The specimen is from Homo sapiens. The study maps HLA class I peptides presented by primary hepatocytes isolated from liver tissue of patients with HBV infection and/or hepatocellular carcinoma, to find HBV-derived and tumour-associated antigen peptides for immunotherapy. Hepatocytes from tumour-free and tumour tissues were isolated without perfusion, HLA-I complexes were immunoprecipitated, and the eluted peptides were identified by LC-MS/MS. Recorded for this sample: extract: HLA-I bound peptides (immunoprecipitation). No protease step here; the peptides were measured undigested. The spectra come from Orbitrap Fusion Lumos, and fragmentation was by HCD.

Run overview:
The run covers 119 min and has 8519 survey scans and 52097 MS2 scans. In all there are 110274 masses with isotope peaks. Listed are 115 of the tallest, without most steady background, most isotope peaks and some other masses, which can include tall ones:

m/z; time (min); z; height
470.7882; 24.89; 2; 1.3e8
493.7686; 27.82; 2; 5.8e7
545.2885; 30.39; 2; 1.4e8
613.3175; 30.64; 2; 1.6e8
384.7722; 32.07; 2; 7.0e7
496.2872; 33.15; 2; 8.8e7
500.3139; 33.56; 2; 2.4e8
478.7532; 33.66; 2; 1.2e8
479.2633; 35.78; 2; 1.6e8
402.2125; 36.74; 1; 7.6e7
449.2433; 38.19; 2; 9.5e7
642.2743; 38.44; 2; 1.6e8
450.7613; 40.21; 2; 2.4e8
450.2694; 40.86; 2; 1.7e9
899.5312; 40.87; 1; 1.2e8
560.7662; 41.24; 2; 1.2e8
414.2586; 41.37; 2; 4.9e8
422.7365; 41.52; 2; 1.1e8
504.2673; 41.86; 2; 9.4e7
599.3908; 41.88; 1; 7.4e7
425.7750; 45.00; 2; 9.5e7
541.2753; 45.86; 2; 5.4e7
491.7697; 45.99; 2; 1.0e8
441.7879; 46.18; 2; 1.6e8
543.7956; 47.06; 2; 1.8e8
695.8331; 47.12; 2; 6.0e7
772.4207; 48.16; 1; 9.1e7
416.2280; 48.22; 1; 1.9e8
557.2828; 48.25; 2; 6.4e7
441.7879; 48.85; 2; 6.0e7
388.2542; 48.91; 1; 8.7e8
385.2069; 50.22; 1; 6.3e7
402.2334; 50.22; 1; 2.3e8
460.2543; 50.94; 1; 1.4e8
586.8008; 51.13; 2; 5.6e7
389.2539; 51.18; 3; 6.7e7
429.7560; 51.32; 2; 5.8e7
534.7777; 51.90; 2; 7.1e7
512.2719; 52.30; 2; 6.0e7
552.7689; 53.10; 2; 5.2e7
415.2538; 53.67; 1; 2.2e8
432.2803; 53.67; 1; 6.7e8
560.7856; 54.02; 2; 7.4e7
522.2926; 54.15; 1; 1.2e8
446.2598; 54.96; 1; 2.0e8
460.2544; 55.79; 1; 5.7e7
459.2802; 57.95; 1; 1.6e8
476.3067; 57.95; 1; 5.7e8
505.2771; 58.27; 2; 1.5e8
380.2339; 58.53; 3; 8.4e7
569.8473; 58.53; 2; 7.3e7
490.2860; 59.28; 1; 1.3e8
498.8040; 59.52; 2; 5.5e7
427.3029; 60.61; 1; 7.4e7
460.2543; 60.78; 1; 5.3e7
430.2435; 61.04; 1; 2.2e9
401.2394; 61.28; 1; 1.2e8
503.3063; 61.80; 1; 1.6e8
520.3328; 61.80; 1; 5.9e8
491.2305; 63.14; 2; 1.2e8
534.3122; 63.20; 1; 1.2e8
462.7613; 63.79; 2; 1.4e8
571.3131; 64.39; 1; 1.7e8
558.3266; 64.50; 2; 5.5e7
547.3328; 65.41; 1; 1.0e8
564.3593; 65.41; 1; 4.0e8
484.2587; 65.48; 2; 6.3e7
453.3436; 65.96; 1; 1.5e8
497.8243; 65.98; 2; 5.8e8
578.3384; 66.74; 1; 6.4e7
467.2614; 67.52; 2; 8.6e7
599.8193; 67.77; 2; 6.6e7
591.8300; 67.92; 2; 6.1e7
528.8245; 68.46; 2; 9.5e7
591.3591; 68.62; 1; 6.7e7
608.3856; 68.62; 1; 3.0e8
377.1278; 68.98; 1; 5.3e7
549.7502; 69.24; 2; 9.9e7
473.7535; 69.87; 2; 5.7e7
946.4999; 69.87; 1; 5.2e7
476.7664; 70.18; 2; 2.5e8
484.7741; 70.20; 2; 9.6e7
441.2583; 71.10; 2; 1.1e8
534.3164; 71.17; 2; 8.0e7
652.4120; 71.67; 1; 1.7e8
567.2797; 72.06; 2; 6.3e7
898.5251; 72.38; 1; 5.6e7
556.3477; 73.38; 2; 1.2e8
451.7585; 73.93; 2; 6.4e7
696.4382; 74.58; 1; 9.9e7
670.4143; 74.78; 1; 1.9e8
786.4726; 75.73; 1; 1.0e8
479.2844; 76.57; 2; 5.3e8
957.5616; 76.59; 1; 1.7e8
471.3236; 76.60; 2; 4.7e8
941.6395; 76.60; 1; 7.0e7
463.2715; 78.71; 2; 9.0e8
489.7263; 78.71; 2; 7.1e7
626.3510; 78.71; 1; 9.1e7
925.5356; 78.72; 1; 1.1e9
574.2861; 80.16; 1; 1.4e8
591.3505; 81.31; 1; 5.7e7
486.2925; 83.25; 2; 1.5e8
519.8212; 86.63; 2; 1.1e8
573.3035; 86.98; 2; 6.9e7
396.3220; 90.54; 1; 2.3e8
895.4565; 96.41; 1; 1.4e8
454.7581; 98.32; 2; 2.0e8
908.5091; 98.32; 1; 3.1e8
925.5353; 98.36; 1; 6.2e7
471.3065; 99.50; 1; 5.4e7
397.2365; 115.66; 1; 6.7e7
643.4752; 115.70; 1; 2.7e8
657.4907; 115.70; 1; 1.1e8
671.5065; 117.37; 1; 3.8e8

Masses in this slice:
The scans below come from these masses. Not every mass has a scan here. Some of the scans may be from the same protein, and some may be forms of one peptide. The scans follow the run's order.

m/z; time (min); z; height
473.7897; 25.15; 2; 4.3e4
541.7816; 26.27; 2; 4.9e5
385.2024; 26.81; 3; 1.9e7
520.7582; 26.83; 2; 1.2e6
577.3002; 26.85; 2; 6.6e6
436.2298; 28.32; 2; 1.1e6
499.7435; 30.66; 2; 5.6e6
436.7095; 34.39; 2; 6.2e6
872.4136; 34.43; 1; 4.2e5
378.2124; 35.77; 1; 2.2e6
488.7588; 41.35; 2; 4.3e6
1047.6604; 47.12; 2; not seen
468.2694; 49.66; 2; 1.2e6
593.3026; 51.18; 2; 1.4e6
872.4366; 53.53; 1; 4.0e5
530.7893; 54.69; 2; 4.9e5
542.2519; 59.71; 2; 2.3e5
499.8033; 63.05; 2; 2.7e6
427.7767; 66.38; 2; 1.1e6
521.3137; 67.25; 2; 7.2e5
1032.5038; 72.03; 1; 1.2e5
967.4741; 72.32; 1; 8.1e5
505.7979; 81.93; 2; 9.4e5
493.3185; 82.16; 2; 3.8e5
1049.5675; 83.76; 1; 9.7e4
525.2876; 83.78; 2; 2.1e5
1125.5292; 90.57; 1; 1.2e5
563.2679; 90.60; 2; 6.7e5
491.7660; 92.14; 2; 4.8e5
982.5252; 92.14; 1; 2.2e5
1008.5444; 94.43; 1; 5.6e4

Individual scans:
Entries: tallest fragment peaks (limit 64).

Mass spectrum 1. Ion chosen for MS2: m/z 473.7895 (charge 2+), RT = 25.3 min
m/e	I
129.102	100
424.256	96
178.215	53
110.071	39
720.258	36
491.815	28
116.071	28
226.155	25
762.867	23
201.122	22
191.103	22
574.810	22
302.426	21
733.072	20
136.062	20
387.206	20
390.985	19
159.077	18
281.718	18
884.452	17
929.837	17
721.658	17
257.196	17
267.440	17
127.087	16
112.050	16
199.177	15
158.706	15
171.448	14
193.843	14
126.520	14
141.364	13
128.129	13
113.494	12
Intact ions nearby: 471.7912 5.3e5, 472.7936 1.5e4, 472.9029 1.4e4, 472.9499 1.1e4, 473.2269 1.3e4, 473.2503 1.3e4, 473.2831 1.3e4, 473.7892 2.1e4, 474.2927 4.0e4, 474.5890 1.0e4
Peptide candidates: not identified

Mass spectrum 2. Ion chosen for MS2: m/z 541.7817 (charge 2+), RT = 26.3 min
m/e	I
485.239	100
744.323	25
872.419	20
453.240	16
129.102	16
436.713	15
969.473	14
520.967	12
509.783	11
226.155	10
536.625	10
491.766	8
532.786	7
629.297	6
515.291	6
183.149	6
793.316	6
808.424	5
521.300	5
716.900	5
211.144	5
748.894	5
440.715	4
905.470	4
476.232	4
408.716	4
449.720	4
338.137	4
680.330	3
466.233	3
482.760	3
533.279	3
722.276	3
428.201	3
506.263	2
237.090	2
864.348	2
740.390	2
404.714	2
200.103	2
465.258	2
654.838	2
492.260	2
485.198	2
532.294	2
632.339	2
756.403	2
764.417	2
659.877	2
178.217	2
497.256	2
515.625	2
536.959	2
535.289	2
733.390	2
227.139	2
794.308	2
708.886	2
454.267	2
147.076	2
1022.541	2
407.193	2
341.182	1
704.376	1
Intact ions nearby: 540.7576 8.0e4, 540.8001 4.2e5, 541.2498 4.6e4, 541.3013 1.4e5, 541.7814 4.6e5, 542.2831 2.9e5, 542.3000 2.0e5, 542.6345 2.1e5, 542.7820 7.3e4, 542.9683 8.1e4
Peptide candidates:
1. IPKDYKTM(+15.99)A	firm, 99%
Protein: cAMP-dependent protein kinase type I-alpha regulatory subunit (PRKAR1A, P10644)
Peak identities:
- a2, 183.149
- b2, 211.144
- int. PK, 226.155
- y2, 237.090
- y3, 338.137
- int. PKD, 341.182
- y7-CH4SO^2+, 404.714
- int. KDY, 407.193
- y7-NH3^2+, 428.201
- y7^2+, 436.713
- y8-CH4SO^2+, 453.240
- b4, 454.267
- y4, 466.233
- y8-H2O^2+, 476.232
- y8^2+, 485.239
- b8^2+, 497.256
- precursor-CH4SO^2+, 509.783
- int. KDYK, 535.289
- y5, 629.297
- int. PKDYK, 632.339
- int. PKDYKT, 733.390
- y6, 744.323
- y7-CH4SO, 808.424
- y7, 872.419
- y8-CH4SO, 905.470
- y8, 969.473

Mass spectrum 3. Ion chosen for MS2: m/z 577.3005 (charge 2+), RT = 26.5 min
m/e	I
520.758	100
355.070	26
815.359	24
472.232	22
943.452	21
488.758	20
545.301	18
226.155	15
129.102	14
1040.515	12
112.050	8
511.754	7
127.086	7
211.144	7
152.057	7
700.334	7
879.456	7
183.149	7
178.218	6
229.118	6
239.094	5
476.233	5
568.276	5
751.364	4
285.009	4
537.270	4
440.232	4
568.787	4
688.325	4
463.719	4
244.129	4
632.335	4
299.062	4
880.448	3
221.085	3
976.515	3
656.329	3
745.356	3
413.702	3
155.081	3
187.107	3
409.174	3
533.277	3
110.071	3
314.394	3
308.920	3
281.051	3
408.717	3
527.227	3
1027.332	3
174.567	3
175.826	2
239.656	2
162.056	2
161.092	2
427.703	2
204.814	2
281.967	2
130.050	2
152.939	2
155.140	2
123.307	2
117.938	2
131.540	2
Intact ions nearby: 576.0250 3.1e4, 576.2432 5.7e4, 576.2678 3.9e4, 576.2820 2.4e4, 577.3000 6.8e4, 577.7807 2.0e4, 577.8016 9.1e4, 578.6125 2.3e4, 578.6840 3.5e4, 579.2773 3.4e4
Relative to scan 2, this peptide measures about 71.04 Da heavier. The peaks in common include that scan's b2. Moved by the same mass: that scan's y3 to 409.174 (y4 here), y4 to 537.270 (y5 here), y5 to 700.334 (y6 here), y6 to 815.359 (y7 here), y7 to 943.452 (y8 here).
Peptide candidates:
1. IPKDYKTM(+15.99)AA	firm, 99%
Protein: cAMP-dependent protein kinase type I-alpha regulatory subunit (PRKAR1A, P10644)
Peak identities:
- y2, 161.092
- a2, 183.149
- b2, 211.144
- int. PK, 226.155
- y3-CH4SO, 244.129
- y4, 409.174
- y8-CH4SO^2+, 440.232
- y8-NH3^2+, 463.719
- y8^2+, 472.232
- y9-CH4SO^2+, 488.758
- y9-H2O^2+, 511.754
- y9^2+, 520.758
- y5, 537.270
- precursor-CH4SO^2+, 545.301
- precursor-NH3^2+, 568.787
- int. PKDYK, 632.335
- y6, 700.334
- y7-CH4SO, 751.364
- y7, 815.359
- y8-CH4SO, 879.456
- y8, 943.452
- y9-CH4SO, 976.515
- y9, 1040.515

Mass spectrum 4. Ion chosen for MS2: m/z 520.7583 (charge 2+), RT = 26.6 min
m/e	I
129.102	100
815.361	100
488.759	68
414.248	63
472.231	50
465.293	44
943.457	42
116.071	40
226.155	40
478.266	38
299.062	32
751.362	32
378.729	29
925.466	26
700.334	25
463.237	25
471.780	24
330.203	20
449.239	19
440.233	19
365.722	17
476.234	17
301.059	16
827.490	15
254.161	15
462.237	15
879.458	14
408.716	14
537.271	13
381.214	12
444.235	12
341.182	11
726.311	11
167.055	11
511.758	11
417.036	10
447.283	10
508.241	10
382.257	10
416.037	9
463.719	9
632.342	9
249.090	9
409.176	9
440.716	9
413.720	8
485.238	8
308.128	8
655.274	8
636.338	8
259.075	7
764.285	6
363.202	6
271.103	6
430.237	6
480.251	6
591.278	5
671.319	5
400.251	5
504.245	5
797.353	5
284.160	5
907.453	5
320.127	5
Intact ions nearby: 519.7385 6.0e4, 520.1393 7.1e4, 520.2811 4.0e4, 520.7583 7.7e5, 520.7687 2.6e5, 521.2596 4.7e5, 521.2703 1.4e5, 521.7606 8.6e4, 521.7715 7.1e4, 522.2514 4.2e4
Against scan 3, this peptide measures about 113.08 Da lighter. Recurring here: that scan's y4, y5, y6, y7, y8 and y8^2+.
Peptide candidates:
1. PKDYKTM(+15.99)AA	firm, 99%
Protein: cAMP-dependent protein kinase type I-alpha regulatory subunit (PRKAR1A, P10644)
Peak identities:
- b2, 226.155
- y3, 308.128
- int. TM(+15.99)A, 320.127
- b3, 341.182
- y4, 409.176
- y8-CH4SO^2+, 440.233
- b7^2+, 440.716
- y8-NH3^2+, 463.719
- y8^2+, 472.231
- b8^2+, 476.234
- precursor-CH4SO^2+, 488.759
- b4, 504.245
- int. DYKT, 508.241
- precursor-H2O^2+, 511.758
- y5, 537.271
- b5, 632.342
- y6-CH4SO, 636.338
- y6, 700.334
- y7-CH4SO, 751.362
- y7-H2O, 797.353
- y7, 815.361
- y8-CH4SO, 879.458
- y8, 943.457

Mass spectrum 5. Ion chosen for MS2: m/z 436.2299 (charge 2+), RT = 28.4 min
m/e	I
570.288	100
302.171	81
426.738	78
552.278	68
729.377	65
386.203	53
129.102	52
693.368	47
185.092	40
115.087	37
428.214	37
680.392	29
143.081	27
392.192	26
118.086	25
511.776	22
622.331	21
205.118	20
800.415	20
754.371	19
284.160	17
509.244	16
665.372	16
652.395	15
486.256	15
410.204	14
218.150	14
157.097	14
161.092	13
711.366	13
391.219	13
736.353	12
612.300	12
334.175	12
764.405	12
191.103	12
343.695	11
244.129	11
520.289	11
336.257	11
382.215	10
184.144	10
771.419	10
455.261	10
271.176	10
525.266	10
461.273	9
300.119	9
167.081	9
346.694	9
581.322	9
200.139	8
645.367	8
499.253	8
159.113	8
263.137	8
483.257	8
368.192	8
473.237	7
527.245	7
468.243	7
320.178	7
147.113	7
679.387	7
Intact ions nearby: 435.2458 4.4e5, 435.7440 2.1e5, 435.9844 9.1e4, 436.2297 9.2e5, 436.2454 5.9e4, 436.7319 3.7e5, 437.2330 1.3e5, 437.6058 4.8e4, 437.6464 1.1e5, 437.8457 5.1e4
Peptide candidates:
1. AAKDPSPSV	firm, 99%
Protein: Clustered mitochondria protein homolog (CLUH, O75153)
Peak identities:
- a2, 115.087
- y1, 118.086
- b2, 143.081
- b4-NH3^2+, 185.092
- int. AK, 200.139
- y2, 205.118
- int. KD, 244.129
- b3, 271.176
- y3-H2O, 284.160
- int. DPS, 300.119
- y3, 302.171
- b7^2+, 334.175
- b4-H2O, 368.192
- b4, 386.203
- int. KDPS, 428.214
- a5, 455.261
- y5-H2O, 468.243
- b5, 483.257
- y5, 486.256
- b6-H2O, 552.278
- b6, 570.288
- y7-H2O, 711.366
- y7, 729.377
- b8, 754.371
- y8, 800.415

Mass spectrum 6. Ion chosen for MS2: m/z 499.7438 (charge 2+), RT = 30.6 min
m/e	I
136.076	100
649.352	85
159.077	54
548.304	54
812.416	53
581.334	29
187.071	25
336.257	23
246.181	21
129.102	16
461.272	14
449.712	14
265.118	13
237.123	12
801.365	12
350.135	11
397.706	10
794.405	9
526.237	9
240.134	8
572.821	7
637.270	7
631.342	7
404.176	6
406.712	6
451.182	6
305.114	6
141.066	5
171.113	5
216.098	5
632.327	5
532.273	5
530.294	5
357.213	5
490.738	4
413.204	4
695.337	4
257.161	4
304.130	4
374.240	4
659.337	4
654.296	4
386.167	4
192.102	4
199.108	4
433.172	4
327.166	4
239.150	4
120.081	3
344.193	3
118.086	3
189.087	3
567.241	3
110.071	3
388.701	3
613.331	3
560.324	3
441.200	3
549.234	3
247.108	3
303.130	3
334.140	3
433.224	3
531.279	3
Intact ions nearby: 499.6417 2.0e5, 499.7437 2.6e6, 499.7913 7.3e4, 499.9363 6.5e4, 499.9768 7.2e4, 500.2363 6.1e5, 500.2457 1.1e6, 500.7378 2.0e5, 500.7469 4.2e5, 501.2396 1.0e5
Peptide candidates:
1. DAYTSSQKV	firm, 99%
Protein: Torsin-1A-interacting protein 2 (TOR1AIP2, Q8NFQ8)
Peak identities:
- y1, 118.086
- Imm-Y, 136.076
- a2, 159.077
- b2, 187.071
- int. TS, 189.087
- int. SQ, 216.098
- int. YT-CO, 237.123
- y2, 246.181
- int. YT-H2O, 247.108
- int. QK, 257.161
- int. YT, 265.118
- int. SSQ, 303.130
- int. SQK, 344.193
- b3, 350.135
- y3-NH3, 357.213
- y3, 374.240
- y7-H2O^2+, 397.706
- int. TSSQ, 404.176
- y7^2+, 406.712
- b4-H2O, 433.172
- y8-H2O^2+, 433.224
- b8^2+, 441.200
- b4, 451.182
- y4, 461.272
- precursor-H2O^2+, 490.738
- y5-H2O, 530.294
- y5-NH3, 531.279
- y5, 548.304
- y6-H2O, 631.342
- y6-NH3, 632.327
- y6, 649.352
- y7-H2O, 794.405
- y7, 812.416

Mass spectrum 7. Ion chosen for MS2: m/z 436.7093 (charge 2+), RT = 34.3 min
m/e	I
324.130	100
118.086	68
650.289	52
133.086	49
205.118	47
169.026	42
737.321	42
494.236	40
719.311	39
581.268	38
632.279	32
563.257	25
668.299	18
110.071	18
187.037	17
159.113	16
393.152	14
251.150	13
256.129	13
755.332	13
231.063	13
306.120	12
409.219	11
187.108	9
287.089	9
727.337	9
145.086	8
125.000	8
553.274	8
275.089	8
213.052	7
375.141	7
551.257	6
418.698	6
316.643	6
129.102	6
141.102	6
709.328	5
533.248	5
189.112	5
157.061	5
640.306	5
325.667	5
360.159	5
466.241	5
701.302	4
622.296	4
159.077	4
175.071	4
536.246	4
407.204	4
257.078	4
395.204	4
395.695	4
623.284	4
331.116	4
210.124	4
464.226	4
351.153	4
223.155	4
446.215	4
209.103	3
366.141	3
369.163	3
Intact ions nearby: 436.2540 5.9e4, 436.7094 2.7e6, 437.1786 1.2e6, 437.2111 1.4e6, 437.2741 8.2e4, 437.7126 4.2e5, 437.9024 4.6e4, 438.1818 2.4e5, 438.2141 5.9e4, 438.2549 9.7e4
Peptide candidates:
1. DAHLGSSSV	firm, 99%
Protein: Torsin-1A-interacting protein 2 (TOR1AIP2, Q8NFQ8)
Peak identities:
- Imm-H, 110.071
- y1, 118.086
- int. SS-H2O, 157.061
- a2, 159.077
- int. SS, 175.071
- y2-H2O, 187.108
- y2, 205.118
- int. AH, 209.103
- int. HL-CO, 223.155
- int. HL, 251.150
- b3-H2O, 306.120
- b3, 324.130
- b8-H2O^2+, 369.163
- int. HLGS, 395.204
- a5, 466.241
- b5, 494.236
- a6, 553.274
- b6-H2O, 563.257
- b6, 581.268
- a7, 640.306
- b7-H2O, 650.289
- b7, 668.299
- a8, 727.337
- b8-H2O, 737.321
- b8, 755.332

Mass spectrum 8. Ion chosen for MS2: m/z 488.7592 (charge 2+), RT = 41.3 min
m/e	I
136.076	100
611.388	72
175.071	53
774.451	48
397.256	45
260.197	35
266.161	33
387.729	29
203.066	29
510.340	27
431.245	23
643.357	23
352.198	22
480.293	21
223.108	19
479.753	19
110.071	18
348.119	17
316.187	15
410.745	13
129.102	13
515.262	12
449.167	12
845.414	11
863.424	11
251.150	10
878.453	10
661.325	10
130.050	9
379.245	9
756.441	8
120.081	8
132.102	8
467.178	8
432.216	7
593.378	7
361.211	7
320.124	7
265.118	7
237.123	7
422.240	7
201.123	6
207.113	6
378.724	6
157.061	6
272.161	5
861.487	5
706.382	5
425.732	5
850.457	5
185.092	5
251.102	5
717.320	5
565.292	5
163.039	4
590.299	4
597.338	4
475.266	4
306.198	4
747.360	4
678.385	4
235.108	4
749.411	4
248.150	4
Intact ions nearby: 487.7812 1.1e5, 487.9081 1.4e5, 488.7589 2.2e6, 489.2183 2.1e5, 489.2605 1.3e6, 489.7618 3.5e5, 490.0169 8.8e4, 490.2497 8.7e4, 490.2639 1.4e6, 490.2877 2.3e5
Peptide candidates:
1. DSYTLHKI	firm, 99%
Protein: 26S proteasome regulatory subunit 8 (PSMC5, P62195)
Peak identities:
- Imm-H, 110.071
- y1, 132.102
- Imm-Y, 136.076
- a2, 175.071
- b2, 203.066
- int. SY-CO, 223.108
- int. YT-CO, 237.123
- int. SY, 251.102
- int. LH, 251.150
- y2, 260.197
- int. YT, 265.118
- int. HK, 266.161
- y5^2+, 306.198
- b3-H2O, 348.119
- int. TLH, 352.198
- y6-H2O^2+, 378.724
- y3-H2O, 379.245
- y6^2+, 387.729
- y3, 397.256
- y7-H2O^2+, 422.240
- y7^2+, 431.245
- b4-H2O, 449.167
- b4, 467.178
- precursor-H2O^2+, 479.753
- int. TLHK, 480.293
- y4, 510.340
- int. YTLH, 515.262
- y5-H2O, 593.378
- y5, 611.388
- b6, 717.320
- y6-H2O, 756.441
- y6, 774.451
- b7, 845.414
- y7, 861.487

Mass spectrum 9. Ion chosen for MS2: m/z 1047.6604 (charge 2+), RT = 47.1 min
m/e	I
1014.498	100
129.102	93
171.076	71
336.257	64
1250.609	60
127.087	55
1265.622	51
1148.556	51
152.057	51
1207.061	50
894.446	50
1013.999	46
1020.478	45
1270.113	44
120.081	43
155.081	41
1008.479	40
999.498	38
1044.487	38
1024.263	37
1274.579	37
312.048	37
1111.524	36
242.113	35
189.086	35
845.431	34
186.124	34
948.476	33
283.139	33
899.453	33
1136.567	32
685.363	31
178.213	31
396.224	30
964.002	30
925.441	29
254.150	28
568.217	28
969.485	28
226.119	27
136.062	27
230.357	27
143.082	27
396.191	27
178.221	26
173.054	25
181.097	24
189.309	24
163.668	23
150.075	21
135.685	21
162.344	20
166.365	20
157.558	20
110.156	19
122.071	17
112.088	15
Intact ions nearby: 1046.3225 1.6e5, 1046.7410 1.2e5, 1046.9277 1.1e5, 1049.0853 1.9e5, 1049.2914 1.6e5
Peptide candidates: no peptide assigned

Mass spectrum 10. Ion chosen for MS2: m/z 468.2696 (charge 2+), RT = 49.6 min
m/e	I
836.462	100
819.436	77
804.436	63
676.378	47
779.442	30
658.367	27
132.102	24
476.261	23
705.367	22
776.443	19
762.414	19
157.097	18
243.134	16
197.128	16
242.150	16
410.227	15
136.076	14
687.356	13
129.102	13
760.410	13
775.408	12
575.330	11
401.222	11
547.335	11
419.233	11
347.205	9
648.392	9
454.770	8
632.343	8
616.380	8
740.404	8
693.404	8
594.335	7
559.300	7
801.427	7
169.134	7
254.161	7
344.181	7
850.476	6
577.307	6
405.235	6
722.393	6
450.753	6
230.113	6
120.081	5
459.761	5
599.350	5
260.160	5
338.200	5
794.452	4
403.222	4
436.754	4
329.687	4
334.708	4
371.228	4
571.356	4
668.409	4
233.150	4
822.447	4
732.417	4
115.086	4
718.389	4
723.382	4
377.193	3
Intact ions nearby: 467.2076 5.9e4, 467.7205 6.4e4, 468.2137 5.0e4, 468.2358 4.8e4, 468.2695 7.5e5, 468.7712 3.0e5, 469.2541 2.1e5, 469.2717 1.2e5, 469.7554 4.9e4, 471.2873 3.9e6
Peptide candidates:
1. VGYRVTQI	firm, 99%
Protein: E3 ISG15--protein ligase HERC5 (HERC5, Q9UII4)
Peak identities:
- a2, 129.102
- y1, 132.102
- Imm-Y, 136.076
- b2, 157.097
- int. TQ, 230.113
- y2-H2O, 242.150
- y2-NH3, 243.134
- y2, 260.160
- b6-H2O^2+, 329.687
- y3-NH3, 344.181
- int. GYR, 377.193
- precursor-NH3^2+, 459.761
- b4, 476.261
- a5, 547.335
- b5, 575.330
- y5-NH3, 599.350
- y5, 616.380
- b6-H2O, 658.367
- b6, 676.378
- y6-NH3, 762.414
- a7, 776.443
- y6, 779.442
- b7, 804.436
- y7-NH3, 819.436
- y7, 836.462

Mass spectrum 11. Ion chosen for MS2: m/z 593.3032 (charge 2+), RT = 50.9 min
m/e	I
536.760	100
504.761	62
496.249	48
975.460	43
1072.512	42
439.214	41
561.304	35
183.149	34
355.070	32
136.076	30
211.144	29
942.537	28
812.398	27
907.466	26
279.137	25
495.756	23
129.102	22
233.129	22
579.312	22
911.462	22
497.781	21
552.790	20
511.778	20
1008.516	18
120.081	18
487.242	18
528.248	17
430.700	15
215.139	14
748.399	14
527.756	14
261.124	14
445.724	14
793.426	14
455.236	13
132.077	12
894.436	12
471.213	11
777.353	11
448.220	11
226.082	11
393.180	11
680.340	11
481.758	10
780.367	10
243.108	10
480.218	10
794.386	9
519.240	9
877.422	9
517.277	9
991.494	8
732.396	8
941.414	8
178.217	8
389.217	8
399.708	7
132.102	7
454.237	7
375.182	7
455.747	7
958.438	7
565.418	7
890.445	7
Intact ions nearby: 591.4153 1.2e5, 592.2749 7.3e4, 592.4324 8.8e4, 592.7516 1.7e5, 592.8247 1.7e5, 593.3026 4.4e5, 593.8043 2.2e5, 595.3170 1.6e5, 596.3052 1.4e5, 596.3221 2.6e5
Peptide candidates:
1. LPYKQYNM(+15.99)L	firm, 99%
Protein: Dedicator of cytokinesis protein 8 (DOCK8, Q8NF50)
Peak identities:
- y1, 132.102
- Imm-Y, 136.076
- a2, 183.149
- b2, 211.144
- y2-CH4SO, 215.139
- y2, 279.137
- int. PYK, 389.217
- y3, 393.180
- b7-NH3^2+, 445.724
- b7^2+, 454.237
- y8-CH4SO^2+, 504.761
- int. PYKQ, 517.277
- b8-NH3^2+, 519.240
- b8^2+, 527.756
- y8-NH3^2+, 528.248
- y8^2+, 536.760
- precursor-CH4SO^2+, 561.304
- int. PYKQY, 680.340
- y6-CH4SO, 748.399
- b6, 793.426
- int. PYKQYN, 794.386
- y6, 812.398
- b7-NH3, 890.445
- b7, 907.466
- y7-CH4SO, 911.462
- y7-NH3, 958.438
- y7, 975.460
- y8-CH4SO, 1008.516
- y8, 1072.512

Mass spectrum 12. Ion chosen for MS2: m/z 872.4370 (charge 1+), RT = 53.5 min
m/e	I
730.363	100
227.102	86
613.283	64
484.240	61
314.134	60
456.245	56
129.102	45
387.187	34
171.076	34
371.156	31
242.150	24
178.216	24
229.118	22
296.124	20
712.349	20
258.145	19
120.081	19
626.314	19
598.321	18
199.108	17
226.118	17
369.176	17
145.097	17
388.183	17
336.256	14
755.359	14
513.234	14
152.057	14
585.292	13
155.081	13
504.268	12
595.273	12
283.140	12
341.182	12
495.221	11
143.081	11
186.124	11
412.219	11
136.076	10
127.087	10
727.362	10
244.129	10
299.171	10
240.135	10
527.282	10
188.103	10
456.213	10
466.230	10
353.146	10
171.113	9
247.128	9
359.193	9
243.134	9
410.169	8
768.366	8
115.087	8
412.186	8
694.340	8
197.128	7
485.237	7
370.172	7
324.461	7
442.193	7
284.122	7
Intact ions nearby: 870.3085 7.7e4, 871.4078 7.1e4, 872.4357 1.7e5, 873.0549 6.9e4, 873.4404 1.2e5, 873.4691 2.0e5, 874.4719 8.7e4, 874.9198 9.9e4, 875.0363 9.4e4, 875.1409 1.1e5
Peptide candidates:
1. AAPESGLEV	firm, 99%
Protein: Segment polarity protein dishevelled homolog DVL-2 (DVL2, O14641)
Peak identities:
- a2, 115.087
- b2, 143.081
- y2-H2O, 229.118
- b3, 240.135
- y2, 247.128
- int. SGL, 258.145
- int. PES-H2O, 296.124
- int. PES, 314.134
- a4, 341.182
- b4, 369.176
- int. PESG, 371.156
- int. ESGL, 387.187
- b5, 456.213
- int. PESGL, 484.240
- a6, 485.237
- b6-H2O, 495.221
- y5, 504.268
- b6, 513.234
- a7, 598.321
- int. PESGLE, 613.283
- b7, 626.314
- y7-H2O, 712.349
- a8, 727.362
- y7, 730.363
- b8, 755.359

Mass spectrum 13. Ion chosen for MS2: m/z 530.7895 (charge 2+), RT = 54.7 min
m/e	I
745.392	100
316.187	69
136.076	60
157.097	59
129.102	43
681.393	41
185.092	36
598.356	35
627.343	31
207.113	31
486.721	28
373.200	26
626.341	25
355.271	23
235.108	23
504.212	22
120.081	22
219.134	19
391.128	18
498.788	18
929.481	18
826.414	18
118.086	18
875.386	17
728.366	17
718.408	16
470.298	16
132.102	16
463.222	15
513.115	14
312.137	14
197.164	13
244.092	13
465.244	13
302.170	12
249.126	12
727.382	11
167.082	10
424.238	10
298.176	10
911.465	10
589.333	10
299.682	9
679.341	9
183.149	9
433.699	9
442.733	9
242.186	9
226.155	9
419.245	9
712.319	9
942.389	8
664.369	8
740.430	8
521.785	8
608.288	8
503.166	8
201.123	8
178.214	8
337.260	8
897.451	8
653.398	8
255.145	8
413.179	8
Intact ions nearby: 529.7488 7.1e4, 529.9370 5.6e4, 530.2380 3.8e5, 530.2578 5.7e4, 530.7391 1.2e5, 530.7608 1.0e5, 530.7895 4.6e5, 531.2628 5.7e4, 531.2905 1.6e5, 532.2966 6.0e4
Peptide candidates:
1. KLLDQM(+15.99)PSL	firm, 99%
Protein: E3 ISG15--protein ligase HERC5 (HERC5, Q9UII4)
Peak identities:
- y1, 132.102
- y2-H2O, 201.123
- y2, 219.134
- b2, 242.186
- y3-H2O, 298.176
- b5^2+, 299.682
- y3, 316.187
- b3-H2O, 337.260
- b3, 355.271
- b6^2+, 373.200
- int. DQM(+15.99), 391.128
- y4, 463.222
- b8^2+, 465.244
- b4, 470.298
- precursor-CH4SO^2+, 498.788
- int. LDQM(+15.99), 504.212
- precursor-H2O^2+, 521.785
- b5, 598.356
- b6-CH4SO, 681.393
- b6-H2O, 727.382
- b6-NH3, 728.366
- b6, 745.392
- b8-H2O, 911.465
- b8, 929.481

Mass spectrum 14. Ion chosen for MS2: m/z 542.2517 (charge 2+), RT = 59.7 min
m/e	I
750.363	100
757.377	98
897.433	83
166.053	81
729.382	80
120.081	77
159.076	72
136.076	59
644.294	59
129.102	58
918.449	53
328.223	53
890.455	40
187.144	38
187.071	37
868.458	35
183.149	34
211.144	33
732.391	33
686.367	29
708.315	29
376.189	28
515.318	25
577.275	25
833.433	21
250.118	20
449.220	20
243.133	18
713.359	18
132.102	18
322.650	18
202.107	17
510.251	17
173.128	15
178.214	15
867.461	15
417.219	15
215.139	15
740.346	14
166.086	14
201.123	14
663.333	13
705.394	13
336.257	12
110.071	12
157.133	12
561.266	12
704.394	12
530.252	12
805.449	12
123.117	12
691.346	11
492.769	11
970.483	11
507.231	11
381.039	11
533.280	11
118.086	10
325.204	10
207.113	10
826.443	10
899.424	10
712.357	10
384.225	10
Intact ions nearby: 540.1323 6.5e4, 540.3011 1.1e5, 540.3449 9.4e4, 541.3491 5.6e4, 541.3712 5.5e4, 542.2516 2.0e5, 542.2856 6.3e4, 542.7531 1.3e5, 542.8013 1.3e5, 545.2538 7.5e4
Peptide candidates:
1. DAFSRMPLM(+15.99)	firm, 99%
Protein: Histone-lysine N-methyltransferase 2C (KMT2C, Q8NEZ4)
Peak identities:
- Imm-F, 120.081
- a2, 159.076
- y1, 166.053
- b2, 187.071
- y2-CH4SO, 215.139
- y3, 376.189
- y7-CH4SO^2+, 417.219
- y7^2+, 449.220
- y4, 507.231
- precursor-CH4SO^2+, 510.251
- b5, 577.275
- y5, 663.333
- y6-CH4SO, 686.367
- b6, 708.315
- y6, 750.363
- y7-CH4SO, 833.433
- a8, 890.455
- y7, 897.433
- b8, 918.449

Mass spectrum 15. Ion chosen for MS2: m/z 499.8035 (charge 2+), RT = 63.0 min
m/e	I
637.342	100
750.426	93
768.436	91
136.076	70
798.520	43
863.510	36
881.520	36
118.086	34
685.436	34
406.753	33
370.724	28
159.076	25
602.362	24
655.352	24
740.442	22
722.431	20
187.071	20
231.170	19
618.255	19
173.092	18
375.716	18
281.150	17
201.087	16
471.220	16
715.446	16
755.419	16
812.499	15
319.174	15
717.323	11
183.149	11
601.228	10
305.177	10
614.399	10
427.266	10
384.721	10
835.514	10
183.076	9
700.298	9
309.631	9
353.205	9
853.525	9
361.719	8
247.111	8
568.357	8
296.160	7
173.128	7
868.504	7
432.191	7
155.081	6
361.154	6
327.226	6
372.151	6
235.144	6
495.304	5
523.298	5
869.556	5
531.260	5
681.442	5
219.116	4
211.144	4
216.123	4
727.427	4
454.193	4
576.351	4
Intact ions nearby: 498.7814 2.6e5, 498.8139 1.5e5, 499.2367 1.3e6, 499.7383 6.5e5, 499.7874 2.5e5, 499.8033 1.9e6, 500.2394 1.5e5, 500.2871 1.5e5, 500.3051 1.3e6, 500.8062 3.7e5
Peptide candidates:
1. EALARNLLV	firm, 99%
Protein: Endoplasmic reticulum membrane sensor NFE2L1 (NFE2L1, Q14494)
Peak identities:
- y1, 118.086
- a2, 173.092
- b2-H2O, 183.076
- b2, 201.087
- y2, 231.170
- b3-H2O, 296.160
- b6-H2O^2+, 319.174
- b7-H2O^2+, 375.716
- b7^2+, 384.721
- b5-H2O, 523.298
- y5, 614.399
- b6-H2O, 637.342
- b6, 655.352
- y6, 685.436
- a7, 740.442
- b7-H2O, 750.426
- b7, 768.436
- y7, 798.520
- a8, 853.525
- b8-H2O, 863.510
- y8, 869.556
- b8, 881.520
Looks chimeric with: DAANVM(+15.99)VYV, 2+, precursor 499.24. Ions: b2 187.071, y2 281.150, b4 372.151, b5 471.220, b6 618.255, b7 717.323

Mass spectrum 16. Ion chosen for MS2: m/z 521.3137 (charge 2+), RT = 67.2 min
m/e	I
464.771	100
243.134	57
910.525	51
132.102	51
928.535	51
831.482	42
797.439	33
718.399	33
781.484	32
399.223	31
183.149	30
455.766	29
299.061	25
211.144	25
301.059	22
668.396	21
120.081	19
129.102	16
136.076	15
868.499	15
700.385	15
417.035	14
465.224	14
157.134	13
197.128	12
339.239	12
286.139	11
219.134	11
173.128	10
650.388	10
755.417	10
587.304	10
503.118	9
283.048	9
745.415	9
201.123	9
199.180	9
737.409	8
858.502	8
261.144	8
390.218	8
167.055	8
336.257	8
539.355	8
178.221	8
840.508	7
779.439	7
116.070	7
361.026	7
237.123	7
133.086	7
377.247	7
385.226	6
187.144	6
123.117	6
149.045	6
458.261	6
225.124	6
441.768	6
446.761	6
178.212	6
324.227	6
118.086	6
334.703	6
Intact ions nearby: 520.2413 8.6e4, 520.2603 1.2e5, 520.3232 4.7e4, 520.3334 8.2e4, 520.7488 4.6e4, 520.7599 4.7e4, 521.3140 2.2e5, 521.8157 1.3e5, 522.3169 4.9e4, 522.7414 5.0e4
Peptide candidates:
1. LPIKESEII	good, 90%
Peak identities:
- y1, 132.102
- a2, 183.149
- b2, 211.144
- int. EI-H2O, 225.124
- int. EI, 243.134
- b3, 324.227
- b6^2+, 334.703
- int. PIK, 339.239
- b7-H2O^2+, 390.218
- b7^2+, 399.223
- b8-H2O^2+, 446.761
- b8^2+, 455.766
- int. IKES, 458.261
- y8^2+, 464.771
- b6-H2O, 650.388
- b6, 668.396
- y6-H2O, 700.385
- y6, 718.399
- b7, 797.439
- y7, 831.482
- b8, 910.525
- y8, 928.535

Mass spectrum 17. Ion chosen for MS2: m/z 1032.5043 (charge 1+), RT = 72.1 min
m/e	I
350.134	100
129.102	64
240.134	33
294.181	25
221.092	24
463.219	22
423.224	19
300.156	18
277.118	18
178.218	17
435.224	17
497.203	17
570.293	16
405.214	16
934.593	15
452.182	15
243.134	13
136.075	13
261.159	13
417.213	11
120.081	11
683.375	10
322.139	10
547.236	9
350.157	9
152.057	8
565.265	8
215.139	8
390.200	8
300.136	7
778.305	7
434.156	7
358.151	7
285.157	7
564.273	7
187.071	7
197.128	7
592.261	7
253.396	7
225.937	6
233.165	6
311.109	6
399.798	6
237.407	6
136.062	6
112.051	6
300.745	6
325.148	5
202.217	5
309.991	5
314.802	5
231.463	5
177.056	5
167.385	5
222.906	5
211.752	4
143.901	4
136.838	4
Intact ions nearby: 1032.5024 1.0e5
Peptide candidates:
1. YGEIFEKF	good, 90%
Protein: NADH dehydrogenase [ubiquinone] 1 subunit C2 (NDUFC2, O95298)
Peak identities:
- Imm-F, 120.081
- Imm-Y, 136.075
- b2, 221.092
- y2, 294.181
- int. GEI, 300.156
- a3, 322.139
- b3, 350.134
- int. EIF, 390.200
- y3-H2O, 405.214
- y3, 423.224
- a4, 435.224
- b4, 463.219
- y4, 570.293
- y5, 683.375

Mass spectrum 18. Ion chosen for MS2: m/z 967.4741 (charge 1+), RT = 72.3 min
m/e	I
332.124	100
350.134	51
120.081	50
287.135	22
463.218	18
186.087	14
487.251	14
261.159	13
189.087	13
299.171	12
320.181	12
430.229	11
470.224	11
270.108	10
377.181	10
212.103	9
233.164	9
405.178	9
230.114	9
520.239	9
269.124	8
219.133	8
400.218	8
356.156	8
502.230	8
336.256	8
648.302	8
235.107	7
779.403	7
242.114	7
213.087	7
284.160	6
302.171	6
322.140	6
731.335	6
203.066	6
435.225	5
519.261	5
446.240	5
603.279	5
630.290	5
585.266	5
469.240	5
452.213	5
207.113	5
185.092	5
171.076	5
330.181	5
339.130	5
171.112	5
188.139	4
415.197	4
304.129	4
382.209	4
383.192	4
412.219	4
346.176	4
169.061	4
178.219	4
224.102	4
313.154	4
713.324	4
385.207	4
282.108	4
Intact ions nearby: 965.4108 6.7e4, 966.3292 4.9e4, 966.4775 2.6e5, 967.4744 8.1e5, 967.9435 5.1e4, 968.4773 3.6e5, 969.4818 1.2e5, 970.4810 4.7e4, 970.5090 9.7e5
Peptide candidates:
1. DSFLGQTSI	firm, 99%
Protein: SEC23-interacting protein (SEC23IP, Q9Y6Y8)
Peak identities:
- Imm-F, 120.081
- b2, 203.066
- y2, 219.133
- int. GQT-H2O, 269.124
- int. GQT, 287.135
- int. LGQ, 299.171
- y3-H2O, 302.171
- y3, 320.181
- a3, 322.140
- b3, 350.134
- int. LGQT, 400.218
- y4-H2O, 430.229
- a4, 435.225
- int. FLGQ, 446.240
- b4, 463.218
- y5-H2O, 487.251
- b5-H2O, 502.230
- b5, 520.239
- b6-H2O, 630.290
- b6, 648.302
- b7-H2O, 731.335

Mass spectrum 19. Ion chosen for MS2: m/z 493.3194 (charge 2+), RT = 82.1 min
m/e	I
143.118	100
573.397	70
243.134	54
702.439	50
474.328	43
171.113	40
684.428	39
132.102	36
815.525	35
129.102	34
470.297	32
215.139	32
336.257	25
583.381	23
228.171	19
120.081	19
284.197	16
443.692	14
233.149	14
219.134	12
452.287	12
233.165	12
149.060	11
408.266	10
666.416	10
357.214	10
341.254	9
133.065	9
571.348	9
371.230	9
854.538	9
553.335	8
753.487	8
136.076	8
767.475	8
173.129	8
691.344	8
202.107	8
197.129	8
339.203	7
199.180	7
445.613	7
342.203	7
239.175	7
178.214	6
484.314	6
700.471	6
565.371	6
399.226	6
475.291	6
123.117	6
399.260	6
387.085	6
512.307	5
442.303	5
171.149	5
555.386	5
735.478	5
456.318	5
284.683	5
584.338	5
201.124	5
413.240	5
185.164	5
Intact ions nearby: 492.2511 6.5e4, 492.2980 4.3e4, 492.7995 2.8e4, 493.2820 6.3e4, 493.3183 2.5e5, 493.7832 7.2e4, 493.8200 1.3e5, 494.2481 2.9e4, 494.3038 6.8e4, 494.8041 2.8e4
Peptide candidates:
1. GLLEVKLTL	firm, 99%
Protein: Thromboxane-A synthase (TBXAS1, P24557)
Peak identities:
- y1, 132.102
- a2, 143.118
- b2, 171.113
- y2-H2O, 215.139
- int. VK, 228.171
- y2, 233.149
- int. LE, 243.134
- b3, 284.197
- int. EVK-H2O, 339.203
- int. VKL, 341.254
- int. LEV, 342.203
- int. EVK, 357.214
- y7-H2O^2+, 399.260
- y7^2+, 408.266
- b4, 413.240
- int. VKLT, 442.303
- y4-H2O, 456.318
- int. LEVK, 470.297
- y4, 474.328
- precursor-H2O^2+, 484.314
- b5, 512.307
- y5-H2O, 555.386
- y5, 573.397
- y6-H2O, 684.428
- y6, 702.439
- b7-H2O, 735.478
- b7, 753.487
- y7, 815.525
- b8, 854.538

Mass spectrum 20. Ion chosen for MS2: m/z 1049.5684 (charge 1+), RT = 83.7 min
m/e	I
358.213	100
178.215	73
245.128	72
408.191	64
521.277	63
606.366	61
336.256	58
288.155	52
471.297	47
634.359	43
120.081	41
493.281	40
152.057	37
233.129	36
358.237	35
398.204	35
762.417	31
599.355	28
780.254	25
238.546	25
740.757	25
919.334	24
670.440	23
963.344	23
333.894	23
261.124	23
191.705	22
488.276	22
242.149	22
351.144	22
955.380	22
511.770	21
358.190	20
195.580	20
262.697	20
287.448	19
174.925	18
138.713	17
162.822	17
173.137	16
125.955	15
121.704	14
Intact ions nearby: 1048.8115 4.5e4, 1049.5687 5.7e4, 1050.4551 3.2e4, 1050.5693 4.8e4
Peptide candidates:
1. YPFLLQPTA	firm, 99%
Protein: Trinucleotide repeat-containing gene 18 protein (TNRC18, O15417)
Peak identities:
- Imm-F, 120.081
- a2, 233.129
- b2, 261.124
- y3, 288.155
- int. PFL, 358.213
- y4-H2O, 398.204
- b3, 408.191
- int. PFLL, 471.297
- a4, 493.281
- b4, 521.277
- int. PFLLQ, 599.355
- a5, 606.366
- b5, 634.359
- b6, 762.417

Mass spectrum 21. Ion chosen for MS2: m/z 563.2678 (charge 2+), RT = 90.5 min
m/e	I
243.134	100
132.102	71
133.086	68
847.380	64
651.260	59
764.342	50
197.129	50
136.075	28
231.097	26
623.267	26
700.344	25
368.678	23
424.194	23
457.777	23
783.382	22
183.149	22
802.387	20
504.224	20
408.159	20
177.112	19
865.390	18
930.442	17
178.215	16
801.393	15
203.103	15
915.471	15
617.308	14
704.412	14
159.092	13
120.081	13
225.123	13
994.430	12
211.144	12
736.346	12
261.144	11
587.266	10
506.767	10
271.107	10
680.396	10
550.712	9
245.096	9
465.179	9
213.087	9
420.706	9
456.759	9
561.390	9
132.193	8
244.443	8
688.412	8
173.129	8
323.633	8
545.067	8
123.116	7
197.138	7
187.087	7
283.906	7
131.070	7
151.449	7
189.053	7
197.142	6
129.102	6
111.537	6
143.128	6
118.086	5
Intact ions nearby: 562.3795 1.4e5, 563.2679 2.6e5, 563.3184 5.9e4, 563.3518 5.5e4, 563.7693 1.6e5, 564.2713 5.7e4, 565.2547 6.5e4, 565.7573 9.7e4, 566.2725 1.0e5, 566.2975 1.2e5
Peptide candidates:
1. M(+15.99)PYGWLTEI	firm, 98%
Protein: Mineralization regulator ANKH (ANKH, Q9HCJ1)
Peak identities:
- y1, 132.102
- Imm-Y, 136.075
- Imm-W, 159.092
- y2-H2O, 243.134
- b2, 245.096
- y2, 261.144
- b3, 408.159
- b4, 465.179
- int. PYGW, 504.224
- int. PYGWL, 617.308
- a5, 623.267
- b5, 651.260
- b6-CH4SO, 700.344
- a6, 736.346
- b6, 764.342
- b7-CH4SO, 801.393
- b7-H2O, 847.380
- b7, 865.390
- b8, 994.430

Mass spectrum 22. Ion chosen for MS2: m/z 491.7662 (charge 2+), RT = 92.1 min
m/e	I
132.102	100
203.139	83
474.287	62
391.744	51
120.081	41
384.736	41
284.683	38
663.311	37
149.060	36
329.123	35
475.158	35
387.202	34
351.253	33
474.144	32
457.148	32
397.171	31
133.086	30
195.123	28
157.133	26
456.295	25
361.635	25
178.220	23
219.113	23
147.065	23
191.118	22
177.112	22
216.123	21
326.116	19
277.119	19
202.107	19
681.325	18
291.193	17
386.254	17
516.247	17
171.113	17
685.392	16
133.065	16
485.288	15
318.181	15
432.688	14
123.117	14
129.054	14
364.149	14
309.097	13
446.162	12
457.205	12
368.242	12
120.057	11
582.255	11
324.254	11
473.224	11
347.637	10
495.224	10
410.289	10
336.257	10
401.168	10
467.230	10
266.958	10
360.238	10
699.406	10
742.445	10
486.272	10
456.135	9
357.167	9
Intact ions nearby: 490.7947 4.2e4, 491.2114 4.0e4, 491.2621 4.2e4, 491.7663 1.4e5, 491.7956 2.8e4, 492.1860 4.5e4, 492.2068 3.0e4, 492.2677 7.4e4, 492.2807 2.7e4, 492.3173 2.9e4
Peptide candidates:
1. FAFESVVAI	good, 95%
Protein: Dedicator of cytokinesis protein 8 (DOCK8, Q8NF50)
Peak identities:
- Imm-F, 120.081
- y1, 132.102
- a2, 191.118
- y2, 203.139
- b2, 219.113
- int. FES, 364.149
- a4, 467.230
- b4, 495.224
- b5, 582.255
- b6-H2O, 663.311
- b6, 681.325

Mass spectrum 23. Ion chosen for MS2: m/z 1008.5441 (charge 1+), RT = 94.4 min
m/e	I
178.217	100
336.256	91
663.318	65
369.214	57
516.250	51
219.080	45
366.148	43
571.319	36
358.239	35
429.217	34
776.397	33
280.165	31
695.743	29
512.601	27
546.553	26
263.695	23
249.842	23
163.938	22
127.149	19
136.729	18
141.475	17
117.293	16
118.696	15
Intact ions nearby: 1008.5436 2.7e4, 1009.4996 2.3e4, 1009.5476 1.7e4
Peptide candidates:
1. SPIAM(+15.99)FLTI	firm, 98%
Protein: SEC23-interacting protein (SEC23IP, Q9Y6Y8)
Peak identities:
- int. AM(+15.99)F, 366.148
- b4, 369.214
- int. PIAM(+15.99), 429.217
- b5, 516.250
- b6, 663.318
- b7, 776.397

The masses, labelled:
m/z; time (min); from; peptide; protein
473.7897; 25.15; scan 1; unknown; -
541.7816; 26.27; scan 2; IPKDYKTM(+15.99)A; PRKAR1A
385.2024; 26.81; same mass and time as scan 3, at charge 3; IPKDYKTM(+15.99)AA; PRKAR1A
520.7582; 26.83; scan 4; PKDYKTM(+15.99)AA; PRKAR1A
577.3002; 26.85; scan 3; IPKDYKTM(+15.99)AA; PRKAR1A
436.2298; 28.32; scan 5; AAKDPSPSV; CLUH
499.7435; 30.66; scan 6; DAYTSSQKV; TOR1AIP2
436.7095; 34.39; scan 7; DAHLGSSSV; TOR1AIP2
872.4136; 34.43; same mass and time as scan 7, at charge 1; DAHLGSSSV; TOR1AIP2
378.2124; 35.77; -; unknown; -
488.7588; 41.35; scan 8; DSYTLHKI; PSMC5
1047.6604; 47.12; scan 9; unknown; -
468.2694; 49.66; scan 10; VGYRVTQI; HERC5
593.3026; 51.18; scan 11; LPYKQYNM(+15.99)L; DOCK8
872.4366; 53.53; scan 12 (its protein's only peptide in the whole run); AAPESGLEV; DVL2 (rests on one peptide)
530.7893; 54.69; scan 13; KLLDQM(+15.99)PSL; HERC5
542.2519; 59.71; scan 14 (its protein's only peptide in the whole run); DAFSRMPLM(+15.99); KMT2C (rests on one peptide)
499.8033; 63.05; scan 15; EALARNLLV; NFE2L1
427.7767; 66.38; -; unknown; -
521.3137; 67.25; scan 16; LPIKESEII; -
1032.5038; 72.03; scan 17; YGEIFEKF; NDUFC2
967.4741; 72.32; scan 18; DSFLGQTSI; SEC23IP
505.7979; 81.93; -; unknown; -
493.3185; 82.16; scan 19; GLLEVKLTL; TBXAS1
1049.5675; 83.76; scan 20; YPFLLQPTA; TNRC18
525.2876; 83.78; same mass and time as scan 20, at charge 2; YPFLLQPTA; TNRC18
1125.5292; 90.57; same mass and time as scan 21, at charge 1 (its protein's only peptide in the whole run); M(+15.99)PYGWLTEI; ANKH (rests on one peptide)
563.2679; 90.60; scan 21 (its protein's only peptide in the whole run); M(+15.99)PYGWLTEI; ANKH (rests on one peptide)
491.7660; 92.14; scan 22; FAFESVVAI; DOCK8
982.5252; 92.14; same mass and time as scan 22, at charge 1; FAFESVVAI; DOCK8
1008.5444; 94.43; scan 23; SPIAM(+15.99)FLTI; SEC23IP

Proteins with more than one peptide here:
- Scans 2, 3 and 4: 3 peptides of cAMP-dependent protein kinase type I-alpha regulatory subunit (PRKAR1A, P10644). These scans cover residues 118-127 of its 381 residues.
- Scans 6 and 7: 2 peptides of Torsin-1A-interacting protein 2 (TOR1AIP2, Q8NFQ8). These scans cover residues 129-137 and 317-325 of its 470 residues.
- Scans 10 and 13: 2 peptides of E3 ISG15--protein ligase HERC5 (HERC5, Q9UII4). These scans cover residues 293-300 and 795-803 of its 1024 residues.
- Scans 11 and 22: 2 peptides of Dedicator of cytokinesis protein 8 (DOCK8, Q8NF50). These scans cover residues 819-827 and 1280-1288 of its 2099 residues.
- Scans 18 and 23: 2 peptides of SEC23-interacting protein (SEC23IP, Q9Y6Y8). These scans cover residues 64-72 and 791-799 of its 1000 residues.